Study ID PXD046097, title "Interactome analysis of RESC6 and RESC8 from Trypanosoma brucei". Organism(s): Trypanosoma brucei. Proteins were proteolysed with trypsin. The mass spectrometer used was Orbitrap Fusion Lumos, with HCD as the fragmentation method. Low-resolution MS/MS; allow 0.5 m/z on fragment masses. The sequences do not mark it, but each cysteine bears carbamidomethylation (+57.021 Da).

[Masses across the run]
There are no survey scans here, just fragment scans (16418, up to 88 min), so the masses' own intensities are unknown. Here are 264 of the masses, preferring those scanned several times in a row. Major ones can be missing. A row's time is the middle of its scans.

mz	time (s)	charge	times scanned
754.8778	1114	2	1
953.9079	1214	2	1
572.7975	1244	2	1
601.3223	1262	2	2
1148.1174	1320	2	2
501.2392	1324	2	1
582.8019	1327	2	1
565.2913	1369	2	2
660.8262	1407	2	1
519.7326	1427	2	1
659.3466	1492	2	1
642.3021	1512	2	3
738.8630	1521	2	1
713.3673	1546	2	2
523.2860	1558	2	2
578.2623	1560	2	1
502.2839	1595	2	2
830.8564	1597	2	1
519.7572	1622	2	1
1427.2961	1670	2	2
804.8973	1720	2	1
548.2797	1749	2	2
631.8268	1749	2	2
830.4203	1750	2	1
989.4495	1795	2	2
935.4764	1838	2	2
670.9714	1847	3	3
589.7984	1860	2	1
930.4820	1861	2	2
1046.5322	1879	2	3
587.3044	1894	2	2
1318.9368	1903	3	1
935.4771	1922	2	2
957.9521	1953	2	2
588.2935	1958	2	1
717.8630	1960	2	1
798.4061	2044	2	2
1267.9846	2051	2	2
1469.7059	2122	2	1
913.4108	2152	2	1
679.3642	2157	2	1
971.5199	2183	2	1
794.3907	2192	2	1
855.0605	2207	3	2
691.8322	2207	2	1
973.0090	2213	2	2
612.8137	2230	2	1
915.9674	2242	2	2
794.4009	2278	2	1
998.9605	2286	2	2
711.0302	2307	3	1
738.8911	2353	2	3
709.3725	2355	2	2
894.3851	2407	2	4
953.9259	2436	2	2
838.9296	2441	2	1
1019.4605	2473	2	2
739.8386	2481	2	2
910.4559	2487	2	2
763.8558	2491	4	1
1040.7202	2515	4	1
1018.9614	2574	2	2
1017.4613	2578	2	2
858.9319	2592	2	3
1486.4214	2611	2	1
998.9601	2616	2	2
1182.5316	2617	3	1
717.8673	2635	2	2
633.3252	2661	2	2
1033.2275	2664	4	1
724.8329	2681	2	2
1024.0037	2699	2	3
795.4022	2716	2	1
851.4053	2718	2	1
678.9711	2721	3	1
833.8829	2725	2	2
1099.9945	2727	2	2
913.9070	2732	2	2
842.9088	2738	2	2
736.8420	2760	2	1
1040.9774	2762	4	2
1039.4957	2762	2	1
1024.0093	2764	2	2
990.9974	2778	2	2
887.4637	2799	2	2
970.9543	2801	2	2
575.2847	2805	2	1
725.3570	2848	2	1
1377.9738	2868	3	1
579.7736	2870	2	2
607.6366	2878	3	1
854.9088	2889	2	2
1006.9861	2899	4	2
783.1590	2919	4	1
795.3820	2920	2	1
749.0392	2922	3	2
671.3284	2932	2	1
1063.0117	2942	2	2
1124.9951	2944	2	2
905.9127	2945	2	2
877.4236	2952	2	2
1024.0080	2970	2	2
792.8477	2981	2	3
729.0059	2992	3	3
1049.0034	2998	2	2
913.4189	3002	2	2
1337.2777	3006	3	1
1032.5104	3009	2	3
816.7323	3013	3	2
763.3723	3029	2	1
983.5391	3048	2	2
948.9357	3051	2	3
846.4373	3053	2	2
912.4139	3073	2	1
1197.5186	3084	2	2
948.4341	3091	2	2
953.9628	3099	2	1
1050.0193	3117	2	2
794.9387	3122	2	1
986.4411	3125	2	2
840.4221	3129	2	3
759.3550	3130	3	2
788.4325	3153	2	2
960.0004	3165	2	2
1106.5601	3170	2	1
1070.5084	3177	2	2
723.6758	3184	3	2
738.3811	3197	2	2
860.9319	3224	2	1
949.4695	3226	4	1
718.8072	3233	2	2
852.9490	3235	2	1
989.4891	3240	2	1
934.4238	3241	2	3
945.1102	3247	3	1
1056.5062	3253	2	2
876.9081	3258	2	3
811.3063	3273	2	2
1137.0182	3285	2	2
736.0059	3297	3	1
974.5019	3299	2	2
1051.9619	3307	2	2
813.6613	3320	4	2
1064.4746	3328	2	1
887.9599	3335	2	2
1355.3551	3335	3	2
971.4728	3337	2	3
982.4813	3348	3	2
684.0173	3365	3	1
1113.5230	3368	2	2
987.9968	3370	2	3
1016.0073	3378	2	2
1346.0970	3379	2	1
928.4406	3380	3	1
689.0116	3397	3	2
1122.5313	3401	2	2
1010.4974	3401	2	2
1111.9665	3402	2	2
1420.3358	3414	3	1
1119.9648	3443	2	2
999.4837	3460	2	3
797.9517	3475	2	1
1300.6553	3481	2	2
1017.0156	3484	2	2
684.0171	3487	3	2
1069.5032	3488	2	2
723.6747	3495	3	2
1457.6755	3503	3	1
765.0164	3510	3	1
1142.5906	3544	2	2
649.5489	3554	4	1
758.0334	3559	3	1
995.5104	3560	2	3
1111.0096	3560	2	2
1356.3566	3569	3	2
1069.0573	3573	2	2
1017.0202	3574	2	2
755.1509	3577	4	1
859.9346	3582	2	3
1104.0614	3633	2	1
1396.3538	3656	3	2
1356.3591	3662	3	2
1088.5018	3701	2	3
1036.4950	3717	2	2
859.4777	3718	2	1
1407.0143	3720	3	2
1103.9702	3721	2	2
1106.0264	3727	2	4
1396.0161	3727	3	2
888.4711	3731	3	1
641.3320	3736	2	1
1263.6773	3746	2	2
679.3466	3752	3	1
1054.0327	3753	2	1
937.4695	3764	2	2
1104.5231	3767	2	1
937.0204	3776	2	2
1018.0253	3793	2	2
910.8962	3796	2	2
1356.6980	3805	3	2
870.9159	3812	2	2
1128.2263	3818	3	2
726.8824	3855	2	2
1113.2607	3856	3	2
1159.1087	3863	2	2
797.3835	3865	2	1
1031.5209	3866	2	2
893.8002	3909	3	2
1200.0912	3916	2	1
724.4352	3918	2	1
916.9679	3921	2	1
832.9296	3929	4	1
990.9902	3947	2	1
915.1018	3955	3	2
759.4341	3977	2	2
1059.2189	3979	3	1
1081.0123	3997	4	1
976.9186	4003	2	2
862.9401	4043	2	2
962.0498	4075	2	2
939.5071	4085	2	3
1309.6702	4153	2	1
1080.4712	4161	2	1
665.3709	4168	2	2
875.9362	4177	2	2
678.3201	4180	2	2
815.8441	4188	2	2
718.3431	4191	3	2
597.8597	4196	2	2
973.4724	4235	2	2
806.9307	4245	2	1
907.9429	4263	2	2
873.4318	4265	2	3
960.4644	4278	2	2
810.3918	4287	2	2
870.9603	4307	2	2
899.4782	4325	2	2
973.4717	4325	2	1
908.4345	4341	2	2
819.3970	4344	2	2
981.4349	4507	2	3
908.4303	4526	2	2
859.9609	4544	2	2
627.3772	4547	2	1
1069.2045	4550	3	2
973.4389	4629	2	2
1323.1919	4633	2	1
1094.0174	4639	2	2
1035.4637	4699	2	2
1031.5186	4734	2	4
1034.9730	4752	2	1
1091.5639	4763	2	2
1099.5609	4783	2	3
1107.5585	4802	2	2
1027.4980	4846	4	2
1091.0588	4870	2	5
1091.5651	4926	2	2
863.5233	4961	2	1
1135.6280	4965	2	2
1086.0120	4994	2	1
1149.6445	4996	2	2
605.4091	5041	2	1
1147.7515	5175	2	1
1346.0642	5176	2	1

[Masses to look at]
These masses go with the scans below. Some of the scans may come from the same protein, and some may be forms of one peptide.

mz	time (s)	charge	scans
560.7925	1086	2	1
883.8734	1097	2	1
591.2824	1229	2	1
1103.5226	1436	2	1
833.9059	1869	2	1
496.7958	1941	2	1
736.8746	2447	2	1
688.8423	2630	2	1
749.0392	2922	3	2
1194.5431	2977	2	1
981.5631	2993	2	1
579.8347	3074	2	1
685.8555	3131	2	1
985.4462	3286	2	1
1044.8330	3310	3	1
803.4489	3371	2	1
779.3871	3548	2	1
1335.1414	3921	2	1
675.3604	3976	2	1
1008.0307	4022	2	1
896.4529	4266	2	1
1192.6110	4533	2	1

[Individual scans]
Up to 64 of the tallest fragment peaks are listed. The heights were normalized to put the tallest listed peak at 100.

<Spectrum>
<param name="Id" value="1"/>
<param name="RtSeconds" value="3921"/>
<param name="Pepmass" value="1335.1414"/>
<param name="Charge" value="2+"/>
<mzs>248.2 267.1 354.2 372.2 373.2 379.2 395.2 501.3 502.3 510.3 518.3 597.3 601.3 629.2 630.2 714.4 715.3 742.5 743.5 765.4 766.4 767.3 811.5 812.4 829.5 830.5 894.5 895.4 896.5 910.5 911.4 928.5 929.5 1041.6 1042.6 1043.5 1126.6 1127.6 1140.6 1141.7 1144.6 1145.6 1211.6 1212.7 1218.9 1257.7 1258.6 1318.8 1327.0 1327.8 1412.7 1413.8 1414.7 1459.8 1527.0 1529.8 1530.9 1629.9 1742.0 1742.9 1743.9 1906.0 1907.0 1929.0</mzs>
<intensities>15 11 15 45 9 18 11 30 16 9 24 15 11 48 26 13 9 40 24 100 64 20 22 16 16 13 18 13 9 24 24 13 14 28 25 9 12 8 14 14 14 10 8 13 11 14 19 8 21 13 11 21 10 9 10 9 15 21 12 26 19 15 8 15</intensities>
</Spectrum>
Sequence: AYHEQLSVSEISNAVFEPASMMTK
P(correct): 99%
Peak labels: 248.2 y2; 354.2 b3-H2O; 372.2 b3; 373.2 b3 isotope; 379.2 y3; 501.3 b4; 510.3 y4; 597.3 y5; 601.3 a5; 629.2 b5; 630.2 b5 isotope; 714.4 a6; 742.5 b6; 743.5 b6 isotope; 765.4 y7; 766.4 y7 isotope; 811.5 b7-H2O; 829.5 b7; 894.5 y8; 895.4 y8 isotope; 910.5 b8-H2O; 911.4 b8-NH3; 928.5 b8; 1041.6 y9; 1126.6 b10-H2O; 1140.6 y10; 1144.6 b10; 1145.6 b10 isotope; 1211.6 y11; 1257.7 b11; 1412.7 y13; 1529.8 b14; 1742.0 y16

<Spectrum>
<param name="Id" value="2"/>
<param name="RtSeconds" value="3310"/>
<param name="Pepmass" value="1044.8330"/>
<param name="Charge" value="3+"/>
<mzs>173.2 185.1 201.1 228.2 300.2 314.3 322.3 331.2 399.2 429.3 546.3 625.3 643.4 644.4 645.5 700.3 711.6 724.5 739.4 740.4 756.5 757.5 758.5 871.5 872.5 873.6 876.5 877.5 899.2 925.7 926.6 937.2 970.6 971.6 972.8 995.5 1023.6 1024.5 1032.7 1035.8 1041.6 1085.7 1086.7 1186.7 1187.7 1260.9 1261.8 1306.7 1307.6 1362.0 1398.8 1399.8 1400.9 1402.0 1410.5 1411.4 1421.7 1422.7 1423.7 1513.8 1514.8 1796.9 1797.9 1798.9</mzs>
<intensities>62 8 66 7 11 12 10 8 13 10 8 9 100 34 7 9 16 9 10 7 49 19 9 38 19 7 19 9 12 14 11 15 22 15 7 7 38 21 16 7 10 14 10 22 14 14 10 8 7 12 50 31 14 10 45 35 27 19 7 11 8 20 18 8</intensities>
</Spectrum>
Sequence: SILPSDGGPEVHFPADDPDTDVDIPTAQAR
P(correct): 99%
Peak labels: 173.2 a2; 201.1 b2; 228.2 y2-H2O; 314.3 b3; 322.3 y6++; 546.3 y5; 625.3 y6-H2O; 643.4 y6; 644.4 y6 isotope; 739.4 y7-NH3; 756.5 y7; 757.5 y7 isotope; 871.5 y8; 872.5 y8 isotope; 899.2 y17++; 970.6 y9; 971.6 y9 isotope; 1085.7 y10; 1086.7 y10 isotope; 1186.7 y11; 1187.7 y11 isotope; 1260.9 y24++; 1362.0 y26++; 1398.8 y13; 1399.8 y13 isotope; 1410.5 y27++; 1513.8 y14; 1514.8 y14 isotope; 1796.9 y17; 1797.9 y17 isotope

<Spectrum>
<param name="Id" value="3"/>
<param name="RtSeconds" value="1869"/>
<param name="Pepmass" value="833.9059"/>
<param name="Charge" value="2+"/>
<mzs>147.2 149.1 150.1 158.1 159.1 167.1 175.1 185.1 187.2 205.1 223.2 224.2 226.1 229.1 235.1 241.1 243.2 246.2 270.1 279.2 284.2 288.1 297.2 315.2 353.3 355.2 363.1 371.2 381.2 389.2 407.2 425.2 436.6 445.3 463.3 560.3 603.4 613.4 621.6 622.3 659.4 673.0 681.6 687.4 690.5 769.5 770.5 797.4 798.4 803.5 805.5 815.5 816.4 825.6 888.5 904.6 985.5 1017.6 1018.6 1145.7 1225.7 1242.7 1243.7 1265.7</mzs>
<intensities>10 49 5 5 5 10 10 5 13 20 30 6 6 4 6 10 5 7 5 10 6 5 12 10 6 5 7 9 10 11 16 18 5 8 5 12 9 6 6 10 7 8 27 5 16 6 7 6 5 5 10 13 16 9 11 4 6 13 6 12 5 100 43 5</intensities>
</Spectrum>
Sequence: WTHPQESNLEQAAR
P(correct): 99%
Peak labels: 158.1 y1-NH3; 175.1 y1; 229.1 y2-NH3; 246.2 y2; 270.1 b2-H2O; 288.1 b2; 407.2 b3-H2O; 425.2 b3; 445.3 y4; 622.3 y11++ or a5; 681.6 y12-H2O++; 687.4 y6; 690.5 y12++; 888.5 y8; 1017.6 y9; 1018.6 y9 isotope; 1145.7 y10; 1225.7 y11-NH3; 1242.7 y11; 1243.7 y11 isotope

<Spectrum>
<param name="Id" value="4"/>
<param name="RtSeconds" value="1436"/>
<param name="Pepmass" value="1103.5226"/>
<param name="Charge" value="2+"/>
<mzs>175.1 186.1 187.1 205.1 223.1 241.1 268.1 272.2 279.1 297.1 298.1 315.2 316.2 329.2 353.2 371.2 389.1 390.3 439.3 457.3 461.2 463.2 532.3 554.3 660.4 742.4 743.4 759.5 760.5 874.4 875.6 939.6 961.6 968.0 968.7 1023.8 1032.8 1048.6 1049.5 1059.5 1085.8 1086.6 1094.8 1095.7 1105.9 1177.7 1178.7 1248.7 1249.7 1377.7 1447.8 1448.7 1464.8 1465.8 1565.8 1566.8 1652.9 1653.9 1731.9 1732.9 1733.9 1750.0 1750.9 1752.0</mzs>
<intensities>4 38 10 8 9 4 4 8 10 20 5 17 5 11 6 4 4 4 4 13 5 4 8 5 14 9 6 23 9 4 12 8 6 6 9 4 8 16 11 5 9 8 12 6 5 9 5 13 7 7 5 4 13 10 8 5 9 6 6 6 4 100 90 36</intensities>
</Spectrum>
Sequence: AAEGKPSTSEAESSDVGAAANTR
P(correct): 99%
Peak labels: 175.1 y1; 272.2 b3; 329.2 b4; 390.3 y3; 439.3 b5-H2O; 457.3 b5; 461.2 y4; 532.3 y5; 554.3 b6; 660.4 y7; 742.4 b8; 759.5 y8; 760.5 y8 isotope; 874.4 y9; 875.6 y18++; 939.6 y19++; 961.6 y10; 1032.8 y21++; 1048.6 y11; 1049.5 y11 isotope; 1094.8 precursor-H2O++; 1177.7 y12; 1178.7 y12 isotope; 1248.7 y13; 1249.7 y13 isotope; 1377.7 y14; 1464.8 y15; 1465.8 y15 isotope; 1565.8 y16; 1566.8 y16 isotope; 1652.9 y17; 1653.9 y17 isotope; 1731.9 y18-H2O; 1750.0 y18; 1750.9 y18 isotope

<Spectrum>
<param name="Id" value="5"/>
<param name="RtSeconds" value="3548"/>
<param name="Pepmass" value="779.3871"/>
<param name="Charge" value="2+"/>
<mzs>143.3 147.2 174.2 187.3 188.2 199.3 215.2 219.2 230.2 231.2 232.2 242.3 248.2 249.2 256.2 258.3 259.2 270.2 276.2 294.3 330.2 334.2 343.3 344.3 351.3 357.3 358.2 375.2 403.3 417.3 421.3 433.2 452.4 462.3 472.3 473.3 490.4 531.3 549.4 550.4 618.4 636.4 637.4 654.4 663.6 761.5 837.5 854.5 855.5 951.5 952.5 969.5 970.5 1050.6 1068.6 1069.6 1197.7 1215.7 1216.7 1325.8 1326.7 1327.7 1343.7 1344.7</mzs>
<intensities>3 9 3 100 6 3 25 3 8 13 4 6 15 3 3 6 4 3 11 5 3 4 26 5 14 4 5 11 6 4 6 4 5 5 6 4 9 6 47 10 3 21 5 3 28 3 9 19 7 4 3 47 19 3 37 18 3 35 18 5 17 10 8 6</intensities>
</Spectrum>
Sequence: TIQFVDW[+31.9898]SPTGFK
P(correct): 90%
Peak labels: 147.2 y1; 187.3 a2; 215.2 b2; 276.2 y2-H2O; 294.3 y2; 334.2 y3-NH3; 343.3 b3; 351.3 y3; 452.4 y4; 462.3 a4; 472.3 b4-H2O; 490.4 b4; 531.3 y5-H2O; 549.4 y5; 550.4 y5 isotope; 618.4 y6-H2O; 636.4 y6; 637.4 y6 isotope; 663.6 y11-H2O++; 837.5 y7-NH3; 854.5 y7; 855.5 y7 isotope; 951.5 y8-H2O; 969.5 y8; 970.5 y8 isotope; 1050.6 y9-H2O; 1068.6 y9; 1069.6 y9 isotope; 1197.7 y10-H2O; 1215.7 y10; 1216.7 y10 isotope; 1325.8 y11-H2O; 1326.7 y11-NH3; 1327.7 y11-NH3 isotope; 1343.7 y11; 1344.7 y11 isotope

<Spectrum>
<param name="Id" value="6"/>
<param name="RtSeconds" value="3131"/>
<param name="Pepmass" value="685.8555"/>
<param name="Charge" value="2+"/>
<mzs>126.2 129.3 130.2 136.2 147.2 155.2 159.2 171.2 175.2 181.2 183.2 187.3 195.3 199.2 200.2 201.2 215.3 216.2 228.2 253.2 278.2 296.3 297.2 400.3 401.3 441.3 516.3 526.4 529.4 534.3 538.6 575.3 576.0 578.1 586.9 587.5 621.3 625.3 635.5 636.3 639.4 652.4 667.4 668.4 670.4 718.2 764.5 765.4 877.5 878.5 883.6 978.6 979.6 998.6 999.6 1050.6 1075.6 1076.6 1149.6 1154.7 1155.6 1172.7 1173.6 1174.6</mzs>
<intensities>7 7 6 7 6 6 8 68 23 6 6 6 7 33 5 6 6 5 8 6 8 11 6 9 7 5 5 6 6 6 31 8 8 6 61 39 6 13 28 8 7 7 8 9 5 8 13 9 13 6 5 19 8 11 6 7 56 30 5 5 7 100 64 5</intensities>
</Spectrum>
Sequence: TPPPTLETIMDR
P(correct): 99%
Peak labels: 171.2 a2; 175.2 y1; 181.2 b2-H2O; 199.2 b2; 278.2 b3-H2O; 296.3 b3; 516.3 y4-H2O; 534.3 y4; 538.6 y9++; 586.9 y10++; 635.5 y5; 764.5 y6; 877.5 y7; 878.5 y7 isotope; 978.6 y8; 979.6 y8 isotope; 1075.6 y9; 1076.6 y9 isotope; 1154.7 y10-H2O; 1155.6 y10-NH3; 1172.7 y10; 1173.6 y10 isotope

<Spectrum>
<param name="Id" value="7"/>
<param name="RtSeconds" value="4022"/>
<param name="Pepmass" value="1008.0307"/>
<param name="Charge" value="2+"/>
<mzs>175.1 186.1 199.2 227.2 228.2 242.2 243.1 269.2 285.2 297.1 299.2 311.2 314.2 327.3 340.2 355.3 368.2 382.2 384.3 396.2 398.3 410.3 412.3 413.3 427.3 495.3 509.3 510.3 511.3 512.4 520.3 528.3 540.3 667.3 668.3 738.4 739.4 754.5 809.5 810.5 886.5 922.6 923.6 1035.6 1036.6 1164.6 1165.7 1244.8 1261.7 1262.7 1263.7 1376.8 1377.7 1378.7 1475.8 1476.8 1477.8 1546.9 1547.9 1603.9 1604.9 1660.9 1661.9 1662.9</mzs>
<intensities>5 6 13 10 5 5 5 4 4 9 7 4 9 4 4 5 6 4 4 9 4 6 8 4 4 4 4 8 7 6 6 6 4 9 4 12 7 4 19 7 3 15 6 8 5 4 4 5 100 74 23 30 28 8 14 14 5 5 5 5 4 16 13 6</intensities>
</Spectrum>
Sequence: LLQGGAVDPELLAAFNCAR
P(correct): 99%
Peak labels: 175.1 y1; 199.2 a2; 227.2 b2; 327.3 a3; 355.3 b3; 384.3 a4; 412.3 b4; 520.3 y4; 540.3 b6; 667.3 y5; 668.3 y5 isotope; 738.4 y6; 739.4 y6 isotope; 754.5 b8; 809.5 y7; 810.5 y7 isotope; 922.6 y8; 923.6 y8 isotope; 1035.6 y9; 1036.6 y9 isotope; 1164.6 y10; 1165.7 y10 isotope; 1244.8 y11-NH3; 1261.7 y11; 1262.7 y11 isotope; 1376.8 y12; 1377.7 y12 isotope; 1475.8 y13; 1476.8 y13 isotope; 1546.9 y14; 1547.9 y14 isotope; 1603.9 y15; 1604.9 y15 isotope; 1660.9 y16; 1661.9 y16 isotope

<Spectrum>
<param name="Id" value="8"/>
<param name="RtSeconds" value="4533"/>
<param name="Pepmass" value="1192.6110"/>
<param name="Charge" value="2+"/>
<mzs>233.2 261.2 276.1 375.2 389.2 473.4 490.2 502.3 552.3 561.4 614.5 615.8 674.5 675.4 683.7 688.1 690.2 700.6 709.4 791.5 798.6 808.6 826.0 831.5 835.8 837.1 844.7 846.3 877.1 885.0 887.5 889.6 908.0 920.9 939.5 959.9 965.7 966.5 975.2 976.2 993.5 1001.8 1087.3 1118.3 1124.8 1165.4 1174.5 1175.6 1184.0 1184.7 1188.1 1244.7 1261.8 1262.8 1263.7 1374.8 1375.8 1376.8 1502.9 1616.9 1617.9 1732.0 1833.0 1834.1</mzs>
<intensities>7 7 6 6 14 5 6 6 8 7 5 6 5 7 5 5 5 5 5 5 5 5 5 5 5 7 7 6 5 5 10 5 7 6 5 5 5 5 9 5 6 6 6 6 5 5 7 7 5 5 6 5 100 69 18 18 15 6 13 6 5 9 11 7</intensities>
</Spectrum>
Sequence: LFQYTDNGALPYNGGVLCLLR
P(correct): 99%
Peak labels: 233.2 a2; 261.2 b2; 389.2 b3; 552.3 b4; 561.4 y4; 674.5 y5; 688.1 y12++; 887.5 y8; 939.5 b8; 993.5 b9-NH3; 1244.7 y11-NH3; 1261.8 y11; 1262.8 y11 isotope; 1374.8 y12; 1375.8 y12 isotope; 1502.9 y14; 1616.9 y15; 1617.9 y15 isotope; 1732.0 y16; 1833.0 y17; 1834.1 y17 isotope

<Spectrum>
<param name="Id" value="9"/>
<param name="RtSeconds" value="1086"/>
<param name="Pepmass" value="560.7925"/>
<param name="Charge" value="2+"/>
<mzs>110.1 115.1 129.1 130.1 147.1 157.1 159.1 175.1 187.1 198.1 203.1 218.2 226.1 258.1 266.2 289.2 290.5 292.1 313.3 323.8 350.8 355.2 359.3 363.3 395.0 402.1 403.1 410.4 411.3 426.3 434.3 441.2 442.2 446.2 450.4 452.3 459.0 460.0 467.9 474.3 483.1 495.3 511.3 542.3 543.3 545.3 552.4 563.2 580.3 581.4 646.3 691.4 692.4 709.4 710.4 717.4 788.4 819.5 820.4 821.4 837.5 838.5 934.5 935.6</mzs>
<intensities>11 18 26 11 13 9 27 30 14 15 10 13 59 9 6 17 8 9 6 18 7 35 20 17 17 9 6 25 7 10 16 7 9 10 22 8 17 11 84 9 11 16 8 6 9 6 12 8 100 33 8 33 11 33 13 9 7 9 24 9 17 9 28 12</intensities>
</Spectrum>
Sequence: VSPQEPGHAAK
P(correct): 99%
Peak labels: 110.1 imm(H); 129.1 y1-H2O; 147.1 y1; 159.1 a2; 187.1 b2; 218.2 y2; 266.2 b3-H2O; 289.2 y3; 355.2 y7++; 426.3 y4; 467.9 y9++; 511.3 y10++; 563.2 y6-NH3; 580.3 y6; 581.4 y6 isotope; 709.4 y7; 710.4 y7 isotope; 819.5 y8-H2O; 820.4 y8-NH3; 821.4 y8-NH3 isotope; 837.5 y8; 838.5 y8 isotope; 934.5 y9; 935.6 y9 isotope

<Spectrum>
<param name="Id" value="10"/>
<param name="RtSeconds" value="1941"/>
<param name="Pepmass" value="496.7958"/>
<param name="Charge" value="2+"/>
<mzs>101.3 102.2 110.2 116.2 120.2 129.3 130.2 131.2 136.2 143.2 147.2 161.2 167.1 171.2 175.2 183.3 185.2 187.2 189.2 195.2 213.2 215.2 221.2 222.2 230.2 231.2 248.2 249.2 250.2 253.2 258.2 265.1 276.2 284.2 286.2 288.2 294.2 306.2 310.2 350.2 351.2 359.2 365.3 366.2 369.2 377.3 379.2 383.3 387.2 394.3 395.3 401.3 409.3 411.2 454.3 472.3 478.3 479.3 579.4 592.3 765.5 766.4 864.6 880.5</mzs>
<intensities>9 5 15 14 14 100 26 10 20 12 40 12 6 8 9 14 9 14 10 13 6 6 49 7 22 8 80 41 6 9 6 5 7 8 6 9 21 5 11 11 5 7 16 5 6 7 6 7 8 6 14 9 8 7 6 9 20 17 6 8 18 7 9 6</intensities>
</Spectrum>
Sequence: KVADTIAFK
P(correct): 99%
Peak labels: 101.3 a1; 120.2 imm(F); 129.3 y1-H2O; 147.2 y1; 276.2 y2-H2O; 294.2 y2; 365.3 y3; 366.2 y3 isotope; 383.3 y7++; 478.3 y4; 579.4 y5; 765.5 y7; 766.4 y7 isotope; 864.6 y8

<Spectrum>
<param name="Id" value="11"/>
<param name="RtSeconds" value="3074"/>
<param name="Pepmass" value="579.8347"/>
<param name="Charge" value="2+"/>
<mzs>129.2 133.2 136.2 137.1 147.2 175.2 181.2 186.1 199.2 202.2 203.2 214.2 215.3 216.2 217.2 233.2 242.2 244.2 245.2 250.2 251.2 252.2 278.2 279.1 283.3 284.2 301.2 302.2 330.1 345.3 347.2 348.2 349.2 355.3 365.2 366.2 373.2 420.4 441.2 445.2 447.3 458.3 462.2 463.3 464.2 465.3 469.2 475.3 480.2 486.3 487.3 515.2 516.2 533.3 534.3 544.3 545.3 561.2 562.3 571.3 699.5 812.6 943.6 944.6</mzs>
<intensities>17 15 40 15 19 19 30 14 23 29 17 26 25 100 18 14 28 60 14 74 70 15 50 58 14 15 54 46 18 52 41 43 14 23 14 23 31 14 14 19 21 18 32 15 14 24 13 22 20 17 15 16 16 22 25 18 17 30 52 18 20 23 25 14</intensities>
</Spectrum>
Sequence: SQMLQLITPK
P(correct): 99%
Peak labels: 129.2 y1-H2O; 147.2 y1; 199.2 b2-NH3; 216.2 b2; 244.2 y2; 330.1 b3-NH3; 345.3 y3; 347.2 b3; 458.3 y4; 699.5 y6; 812.6 y7; 943.6 y8; 944.6 y8 isotope

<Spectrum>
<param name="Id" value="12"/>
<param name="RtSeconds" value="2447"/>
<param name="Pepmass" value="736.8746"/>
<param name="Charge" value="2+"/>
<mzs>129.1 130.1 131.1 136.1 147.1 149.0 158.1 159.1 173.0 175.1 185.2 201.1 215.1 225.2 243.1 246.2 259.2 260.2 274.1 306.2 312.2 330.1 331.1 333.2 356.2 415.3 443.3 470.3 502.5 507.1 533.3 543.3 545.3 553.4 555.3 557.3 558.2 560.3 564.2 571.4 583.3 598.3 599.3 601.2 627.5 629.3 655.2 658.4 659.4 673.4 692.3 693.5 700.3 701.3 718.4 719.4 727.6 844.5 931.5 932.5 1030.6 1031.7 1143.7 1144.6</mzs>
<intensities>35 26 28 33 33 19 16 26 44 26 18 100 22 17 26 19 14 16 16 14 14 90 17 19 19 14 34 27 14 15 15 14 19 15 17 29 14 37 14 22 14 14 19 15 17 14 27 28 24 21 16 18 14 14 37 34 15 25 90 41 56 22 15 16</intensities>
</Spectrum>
Sequence: AEELVSWTSHSVK
P(correct): 99%
Peak labels: 129.1 y1-H2O; 147.1 y1; 159.1 imm(W); 173.0 a2; 201.1 b2; 246.2 y2; 312.2 b3-H2O; 330.1 b3; 333.2 y3; 415.3 a4; 443.3 b4; 470.3 y4; 557.3 y5; 558.2 y5 isotope; 629.3 b6; 658.4 y6; 844.5 y7; 931.5 y8; 932.5 y8 isotope; 1030.6 y9; 1031.7 y9 isotope; 1143.7 y10

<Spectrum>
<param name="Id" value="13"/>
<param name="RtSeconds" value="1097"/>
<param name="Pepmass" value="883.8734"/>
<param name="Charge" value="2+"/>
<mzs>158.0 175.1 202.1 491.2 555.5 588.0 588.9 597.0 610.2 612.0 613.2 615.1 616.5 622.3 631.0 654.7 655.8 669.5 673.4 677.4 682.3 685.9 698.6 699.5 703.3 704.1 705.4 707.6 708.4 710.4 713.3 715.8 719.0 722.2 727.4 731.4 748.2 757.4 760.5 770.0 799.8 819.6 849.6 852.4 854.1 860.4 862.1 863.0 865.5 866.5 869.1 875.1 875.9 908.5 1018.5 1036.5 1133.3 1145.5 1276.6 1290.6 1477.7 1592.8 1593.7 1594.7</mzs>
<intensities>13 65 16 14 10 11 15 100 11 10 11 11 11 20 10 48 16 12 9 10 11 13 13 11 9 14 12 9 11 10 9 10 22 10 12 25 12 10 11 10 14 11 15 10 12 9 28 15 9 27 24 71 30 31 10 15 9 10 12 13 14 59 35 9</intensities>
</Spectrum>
Sequence: SNEEDRQGTQMSNDR
P(correct): 99%
Peak labels: 175.1 y1; 202.1 b2; 491.2 y4; 597.0 y10++; 622.3 y5; 654.7 y11++; 682.3 b12++; 703.3 a6; 713.3 b6-H2O; 719.0 y12++; 731.4 b6; 875.1 precursor-H2O++; 908.5 y8; 1036.5 y9; 1145.5 b10; 1276.6 b11; 1290.6 y11-NH3; 1477.7 b13; 1592.8 b14; 1593.7 b14 isotope

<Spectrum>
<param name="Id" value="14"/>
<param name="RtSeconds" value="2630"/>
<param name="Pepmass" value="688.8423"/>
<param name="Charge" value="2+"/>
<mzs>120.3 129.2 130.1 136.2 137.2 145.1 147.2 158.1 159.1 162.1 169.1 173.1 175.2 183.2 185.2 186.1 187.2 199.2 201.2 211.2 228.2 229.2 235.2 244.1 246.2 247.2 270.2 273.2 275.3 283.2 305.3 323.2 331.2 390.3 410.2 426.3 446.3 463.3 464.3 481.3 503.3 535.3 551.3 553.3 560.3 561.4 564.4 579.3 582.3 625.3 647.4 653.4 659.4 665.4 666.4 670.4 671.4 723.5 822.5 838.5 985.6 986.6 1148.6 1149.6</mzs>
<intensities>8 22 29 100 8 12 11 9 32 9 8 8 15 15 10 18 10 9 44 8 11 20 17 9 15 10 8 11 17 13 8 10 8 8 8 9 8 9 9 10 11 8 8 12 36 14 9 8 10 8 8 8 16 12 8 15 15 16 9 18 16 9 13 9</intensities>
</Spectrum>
Sequence: EVYFDGLYDKK
P(correct): 99%
Peak labels: 120.3 imm(F); 129.2 y1-H2O; 130.1 y1-NH3; 136.2 imm(Y); 147.2 y1; 201.2 a2; 211.2 b2-H2O; 229.2 b2; 275.3 y2; 390.3 y3; 535.3 y4-H2O; 553.3 y4; 666.4 y5; 723.5 y6; 838.5 y7; 985.6 y8; 986.6 y8 isotope; 1148.6 y9; 1149.6 y9 isotope

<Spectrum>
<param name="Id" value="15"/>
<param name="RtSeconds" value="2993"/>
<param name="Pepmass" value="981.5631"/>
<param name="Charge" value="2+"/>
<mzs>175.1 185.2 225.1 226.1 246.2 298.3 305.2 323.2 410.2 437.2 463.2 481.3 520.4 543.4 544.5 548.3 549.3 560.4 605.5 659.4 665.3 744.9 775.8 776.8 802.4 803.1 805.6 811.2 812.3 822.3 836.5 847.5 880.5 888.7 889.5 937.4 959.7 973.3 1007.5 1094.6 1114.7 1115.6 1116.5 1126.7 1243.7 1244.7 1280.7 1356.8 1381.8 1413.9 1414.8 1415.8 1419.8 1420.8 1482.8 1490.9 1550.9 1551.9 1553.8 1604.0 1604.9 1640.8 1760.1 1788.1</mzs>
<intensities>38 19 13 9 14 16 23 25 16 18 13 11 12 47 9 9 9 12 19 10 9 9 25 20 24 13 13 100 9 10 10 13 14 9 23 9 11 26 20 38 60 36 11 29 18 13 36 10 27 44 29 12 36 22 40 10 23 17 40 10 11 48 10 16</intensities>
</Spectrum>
Sequence: LVEPQLRPQAATDALLAR
P(correct): 90%
Peak labels: 175.1 y1; 185.2 a2; 246.2 y2; 543.4 y5; 544.5 y5 isotope; 549.3 b5-H2O; 811.2 y15++; 836.5 b7; 1114.7 b10-H2O; 1115.6 b10-H2O isotope; 1126.7 y11; 1419.8 b13; 1420.8 b13 isotope; 1490.9 b14; 1604.0 b15; 1604.9 b15 isotope; 1760.1 a17; 1788.1 b17

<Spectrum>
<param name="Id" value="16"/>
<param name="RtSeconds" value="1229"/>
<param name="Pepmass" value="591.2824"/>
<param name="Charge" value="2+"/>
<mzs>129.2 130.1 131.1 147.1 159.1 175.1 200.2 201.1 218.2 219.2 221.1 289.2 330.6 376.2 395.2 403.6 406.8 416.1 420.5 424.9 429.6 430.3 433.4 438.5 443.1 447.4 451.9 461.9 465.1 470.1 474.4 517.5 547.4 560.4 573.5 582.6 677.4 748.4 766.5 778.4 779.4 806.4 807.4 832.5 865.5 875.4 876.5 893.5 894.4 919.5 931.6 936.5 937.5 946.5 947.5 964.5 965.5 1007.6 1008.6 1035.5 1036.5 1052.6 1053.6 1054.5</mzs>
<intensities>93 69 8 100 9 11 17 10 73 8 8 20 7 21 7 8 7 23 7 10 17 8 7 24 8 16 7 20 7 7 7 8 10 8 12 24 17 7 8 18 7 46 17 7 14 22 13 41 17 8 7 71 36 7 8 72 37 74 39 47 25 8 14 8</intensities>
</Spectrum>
Sequence: GSDRFNESAAK
P(correct): 99%
Peak labels: 129.2 y1-H2O; 147.1 y1; 200.2 y2-H2O; 218.2 y2; 289.2 y3; 376.2 y4; 416.1 b4; 447.4 b8++; 461.9 y8++; 582.6 precursor-H2O++; 677.4 b6; 748.4 y7-H2O; 766.5 y7; 778.4 a7; 806.4 b7; 807.4 b7 isotope; 875.4 b8-H2O; 893.5 b8; 894.4 b8 isotope; 946.5 b9-H2O; 947.5 b9-NH3; 964.5 b9; 965.5 b9 isotope; 1035.5 b10; 1036.5 b10 isotope

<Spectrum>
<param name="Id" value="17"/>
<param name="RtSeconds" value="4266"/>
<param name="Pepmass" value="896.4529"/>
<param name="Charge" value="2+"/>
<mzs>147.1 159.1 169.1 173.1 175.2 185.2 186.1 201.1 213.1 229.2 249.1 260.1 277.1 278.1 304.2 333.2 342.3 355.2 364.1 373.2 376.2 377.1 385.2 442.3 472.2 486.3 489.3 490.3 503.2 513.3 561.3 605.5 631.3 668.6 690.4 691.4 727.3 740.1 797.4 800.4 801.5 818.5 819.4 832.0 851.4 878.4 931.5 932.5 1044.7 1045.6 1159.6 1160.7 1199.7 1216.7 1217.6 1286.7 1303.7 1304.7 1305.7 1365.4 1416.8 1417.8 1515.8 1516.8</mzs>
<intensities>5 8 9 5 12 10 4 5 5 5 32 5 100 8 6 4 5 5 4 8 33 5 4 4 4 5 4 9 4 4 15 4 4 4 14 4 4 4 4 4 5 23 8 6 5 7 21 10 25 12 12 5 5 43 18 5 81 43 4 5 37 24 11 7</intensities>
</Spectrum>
Sequence: FEVLSGDLLQEAWER
P(correct): 99%
Peak labels: 159.1 imm(W); 175.2 y1; 249.1 a2; 277.1 b2; 304.2 y2; 376.2 b3; 377.1 b3 isotope; 489.3 b4; 490.3 y3; 561.3 y4; 690.4 y5; 691.4 y5 isotope; 800.4 y6-H2O; 801.5 y6-NH3; 818.5 y6; 819.4 y6 isotope; 931.5 y7; 932.5 y7 isotope; 1044.7 y8; 1045.6 y8 isotope; 1159.6 y9; 1160.7 y9 isotope; 1216.7 y10; 1217.6 y10 isotope; 1286.7 y11-NH3; 1303.7 y11; 1304.7 y11 isotope; 1416.8 y12; 1417.8 y12 isotope; 1515.8 y13; 1516.8 y13 isotope

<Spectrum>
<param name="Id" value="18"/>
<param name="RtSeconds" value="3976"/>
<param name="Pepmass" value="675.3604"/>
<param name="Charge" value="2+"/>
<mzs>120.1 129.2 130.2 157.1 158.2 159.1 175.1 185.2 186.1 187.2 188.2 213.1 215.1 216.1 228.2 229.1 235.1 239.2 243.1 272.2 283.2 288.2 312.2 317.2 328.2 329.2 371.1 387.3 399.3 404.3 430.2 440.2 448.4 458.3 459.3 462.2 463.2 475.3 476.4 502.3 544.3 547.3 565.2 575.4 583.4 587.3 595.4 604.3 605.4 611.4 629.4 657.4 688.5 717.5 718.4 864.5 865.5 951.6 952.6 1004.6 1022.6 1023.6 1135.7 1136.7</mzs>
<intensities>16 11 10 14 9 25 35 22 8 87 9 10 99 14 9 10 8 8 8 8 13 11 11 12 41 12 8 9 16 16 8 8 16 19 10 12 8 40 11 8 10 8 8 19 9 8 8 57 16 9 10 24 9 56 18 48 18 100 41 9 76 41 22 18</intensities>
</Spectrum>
Sequence: DVLASFIEASAAR
P(correct): 99%
Peak labels: 120.1 imm(F); 157.1 y1-H2O; 175.1 y1; 187.2 a2; 215.1 b2; 228.2 y2-H2O; 317.2 y3; 328.2 b3; 387.3 y4-NH3; 399.3 b4; 404.3 y4; 458.3 a5 or y5-NH3; 475.3 y5; 476.4 y5 isotope; 587.3 y6-NH3; 604.3 y6; 605.4 y6 isotope; 717.5 y7; 718.4 y7 isotope; 864.5 y8; 865.5 y8 isotope; 951.6 y9; 952.6 y9 isotope; 1022.6 y10; 1023.6 y10 isotope; 1135.7 y11; 1136.7 y11 isotope

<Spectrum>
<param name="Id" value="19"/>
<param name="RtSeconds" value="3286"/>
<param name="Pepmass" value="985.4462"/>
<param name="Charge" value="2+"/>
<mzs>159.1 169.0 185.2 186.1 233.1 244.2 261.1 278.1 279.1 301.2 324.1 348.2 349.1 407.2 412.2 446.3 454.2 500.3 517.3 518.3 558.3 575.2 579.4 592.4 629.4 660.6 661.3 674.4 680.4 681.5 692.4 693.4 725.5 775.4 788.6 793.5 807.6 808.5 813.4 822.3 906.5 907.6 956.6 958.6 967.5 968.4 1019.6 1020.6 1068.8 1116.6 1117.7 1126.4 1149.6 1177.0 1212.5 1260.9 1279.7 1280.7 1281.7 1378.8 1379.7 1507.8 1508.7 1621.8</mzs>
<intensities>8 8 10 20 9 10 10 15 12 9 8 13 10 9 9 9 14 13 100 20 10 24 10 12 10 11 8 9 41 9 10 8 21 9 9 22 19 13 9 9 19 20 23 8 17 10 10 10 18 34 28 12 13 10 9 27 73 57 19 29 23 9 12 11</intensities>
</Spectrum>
Sequence: ANYNEVYCYLYPSTGR
P(correct): 99%
Peak labels: 186.1 b2; 446.3 b4-NH3; 500.3 y5-NH3; 517.3 y5; 518.3 y5 isotope; 575.2 b5-NH3; 592.4 b5; 674.4 b6-NH3; 680.4 y6; 681.5 y6 isotope; 793.5 y7; 956.6 y8; 1116.6 y9; 1117.7 y9 isotope; 1279.7 y10; 1280.7 y10 isotope; 1378.8 y11; 1379.7 y11 isotope; 1507.8 y12; 1621.8 y13

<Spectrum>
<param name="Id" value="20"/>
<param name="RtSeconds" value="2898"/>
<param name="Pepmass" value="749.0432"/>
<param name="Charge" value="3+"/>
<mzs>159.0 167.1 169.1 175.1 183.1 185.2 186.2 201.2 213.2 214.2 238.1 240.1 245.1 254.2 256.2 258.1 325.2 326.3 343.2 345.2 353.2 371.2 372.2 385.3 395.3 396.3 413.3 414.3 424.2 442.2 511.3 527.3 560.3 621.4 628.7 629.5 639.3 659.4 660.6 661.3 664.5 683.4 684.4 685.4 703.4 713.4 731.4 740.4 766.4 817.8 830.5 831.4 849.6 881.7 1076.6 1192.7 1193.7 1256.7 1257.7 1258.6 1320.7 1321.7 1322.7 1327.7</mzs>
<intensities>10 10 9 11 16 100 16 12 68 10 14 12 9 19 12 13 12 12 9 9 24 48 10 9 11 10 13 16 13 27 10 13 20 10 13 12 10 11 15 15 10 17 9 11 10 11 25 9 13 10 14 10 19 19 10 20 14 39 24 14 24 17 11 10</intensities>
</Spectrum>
Sequence: not identified

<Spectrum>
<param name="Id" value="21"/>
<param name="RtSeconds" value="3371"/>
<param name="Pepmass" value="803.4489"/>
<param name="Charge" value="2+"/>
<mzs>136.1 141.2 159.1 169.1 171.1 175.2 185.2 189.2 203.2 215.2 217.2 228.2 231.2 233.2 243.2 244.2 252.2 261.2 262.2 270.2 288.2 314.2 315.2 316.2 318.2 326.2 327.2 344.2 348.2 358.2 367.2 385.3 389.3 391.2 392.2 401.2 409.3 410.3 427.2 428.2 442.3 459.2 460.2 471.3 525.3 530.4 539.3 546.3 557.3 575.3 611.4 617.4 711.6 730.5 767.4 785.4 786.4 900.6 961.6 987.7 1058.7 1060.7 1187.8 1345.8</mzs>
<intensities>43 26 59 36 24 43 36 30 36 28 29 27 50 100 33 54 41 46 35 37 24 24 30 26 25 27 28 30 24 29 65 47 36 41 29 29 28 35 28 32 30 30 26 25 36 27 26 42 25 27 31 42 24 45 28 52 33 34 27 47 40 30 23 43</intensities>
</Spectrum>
Sequence: FLGTEASGILASQALK
P(correct): 99%
Peak labels: 233.2 a2; 243.2 b2-H2O; 261.2 b2; 314.2 y3-NH3; 318.2 b3; 401.2 b4-H2O; 442.3 y4-NH3; 459.2 y4; 546.3 y5; 617.4 y6; 730.5 y7; 900.6 y9; 961.6 a10; 987.7 y10; 1058.7 y11; 1060.7 b11; 1187.8 y12; 1345.8 y14

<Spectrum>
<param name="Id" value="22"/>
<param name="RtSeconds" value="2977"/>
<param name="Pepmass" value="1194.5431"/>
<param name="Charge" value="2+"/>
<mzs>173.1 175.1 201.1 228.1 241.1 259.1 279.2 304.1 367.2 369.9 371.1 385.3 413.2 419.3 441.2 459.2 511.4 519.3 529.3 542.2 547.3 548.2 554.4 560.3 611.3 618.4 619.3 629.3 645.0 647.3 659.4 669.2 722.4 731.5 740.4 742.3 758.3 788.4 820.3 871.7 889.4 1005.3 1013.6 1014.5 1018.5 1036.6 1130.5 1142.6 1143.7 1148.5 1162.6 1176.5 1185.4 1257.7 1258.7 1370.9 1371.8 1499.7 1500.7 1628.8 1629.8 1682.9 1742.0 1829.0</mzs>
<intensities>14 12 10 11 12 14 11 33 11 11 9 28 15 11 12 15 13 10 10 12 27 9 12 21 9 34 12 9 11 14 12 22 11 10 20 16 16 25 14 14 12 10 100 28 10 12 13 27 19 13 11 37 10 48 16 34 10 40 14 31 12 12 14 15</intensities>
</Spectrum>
Sequence: TAEEESLEELDEPQGLAGADER
P(correct): 99%
Peak labels: 173.1 b2; 175.1 y1; 304.1 y2; 413.2 b4-H2O; 419.3 y3; 529.3 y5-H2O; 542.2 b5-H2O; 547.3 y5; 548.2 y5 isotope; 560.3 b5; 618.4 y6; 629.3 b6-H2O; 647.3 b6; 731.5 y7; 742.3 b7-H2O; 788.4 y8; 871.7 y16++; 889.4 b8; 1013.6 y10; 1014.5 y10 isotope; 1018.5 b9; 1142.6 y11; 1143.7 y11 isotope; 1185.4 precursor-H2O++; 1257.7 y12; 1258.7 y12 isotope; 1370.9 y13; 1371.8 y13 isotope; 1499.7 y14; 1500.7 y14 isotope; 1628.8 y15; 1629.8 y15 isotope; 1742.0 y16; 1829.0 y17

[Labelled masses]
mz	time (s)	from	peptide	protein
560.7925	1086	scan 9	VSPQEPGHAAK	Uncharacterized protein (Q387Q6)
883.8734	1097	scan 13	SNEEDRQGTQMSNDR	Tb07.28B13.500
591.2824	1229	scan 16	GSDRFNESAAK	Tb07.28B13.500
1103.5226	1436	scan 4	AAEGKPSTSEAESSDVGAAANTR	Tb07.28B13.500
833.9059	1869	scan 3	WTHPQESNLEQAAR	Uncharacterized protein (Q387Q6)
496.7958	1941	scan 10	KVADTIAFK	Tb04.29M18.160
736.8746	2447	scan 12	AEELVSWTSHSVK	Nucleoside diphosphate kinase (Q381H3)
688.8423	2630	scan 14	EVYFDGLYDKK	Uncharacterized protein (Q387Q6)
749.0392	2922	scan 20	unknown	-
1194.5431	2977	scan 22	TAEEESLEELDEPQGLAGADER	Tb07.28B13.500
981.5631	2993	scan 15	LVEPQLRPQAATDALLAR	Tb05.45E22.300
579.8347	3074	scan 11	SQMLQLITPK	Tb07.28B13.500
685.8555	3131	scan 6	TPPPTLETIMDR	Tb05.45E22.300
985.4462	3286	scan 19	ANYNEVYCYLYPSTGR	Uncharacterized protein (Q387Q6)
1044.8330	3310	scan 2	SILPSDGGPEVHFPADDPDTDVDIPTAQAR	Uncharacterized protein (Q387Q6)
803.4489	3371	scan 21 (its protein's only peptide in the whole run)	FLGTEASGILASQALK	Tb05.26K5.300 (rests on one peptide)
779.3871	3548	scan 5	TIQFVDW[+31.9898]SPTGFK	Tubulin alpha chain (Q4GYY5)
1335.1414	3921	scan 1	AYHEQLSVSEISNAVFEPASMMTK	Tubulin alpha chain (Q4GYY5)
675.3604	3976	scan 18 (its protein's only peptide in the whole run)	DVLASFIEASAAR	Uncharacterized protein (Q389C8) (rests on one peptide)
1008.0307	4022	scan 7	LLQGGAVDPELLAAFNCAR	Tb05.45E22.300
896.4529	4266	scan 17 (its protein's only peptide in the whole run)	FEVLSGDLLQEAWER	Tb07.30D13.460 (rests on one peptide)
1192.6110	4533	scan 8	LFQYTDNGALPYNGGVLCLLR	Tb07.28B13.500

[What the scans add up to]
- Scans 1 and 5: 2 peptides of Tubulin alpha chain (TB927.1.2340, Q4GYY5). These scans cover residues 281-304 and 340-352 of its 451 residues.
- Scans 2, 3, 9, 14 and 19: 5 peptides of Uncharacterized protein (Tb10.61.0190, Q387Q6). These scans cover residues 421-450, 582-597, 625-635, 706-719 and 793-803 of its 803 residues.
- Scans 4, 8, 11, 13, 16 and 22: 6 peptides of C2 domain-containing protein (Tb07.28B13.500, Q57WH0). These scans cover residues 287-307, 346-355, 428-442, 729-739, 950-971 and 1117-1139 of its 1241 residues.
- Scans 6, 7 and 15: 3 peptides of LysM domain-containing protein (Tb05.45E22.300, Q57Z45). These scans cover residues 154-165, 286-304 and 666-683 of its 817 residues.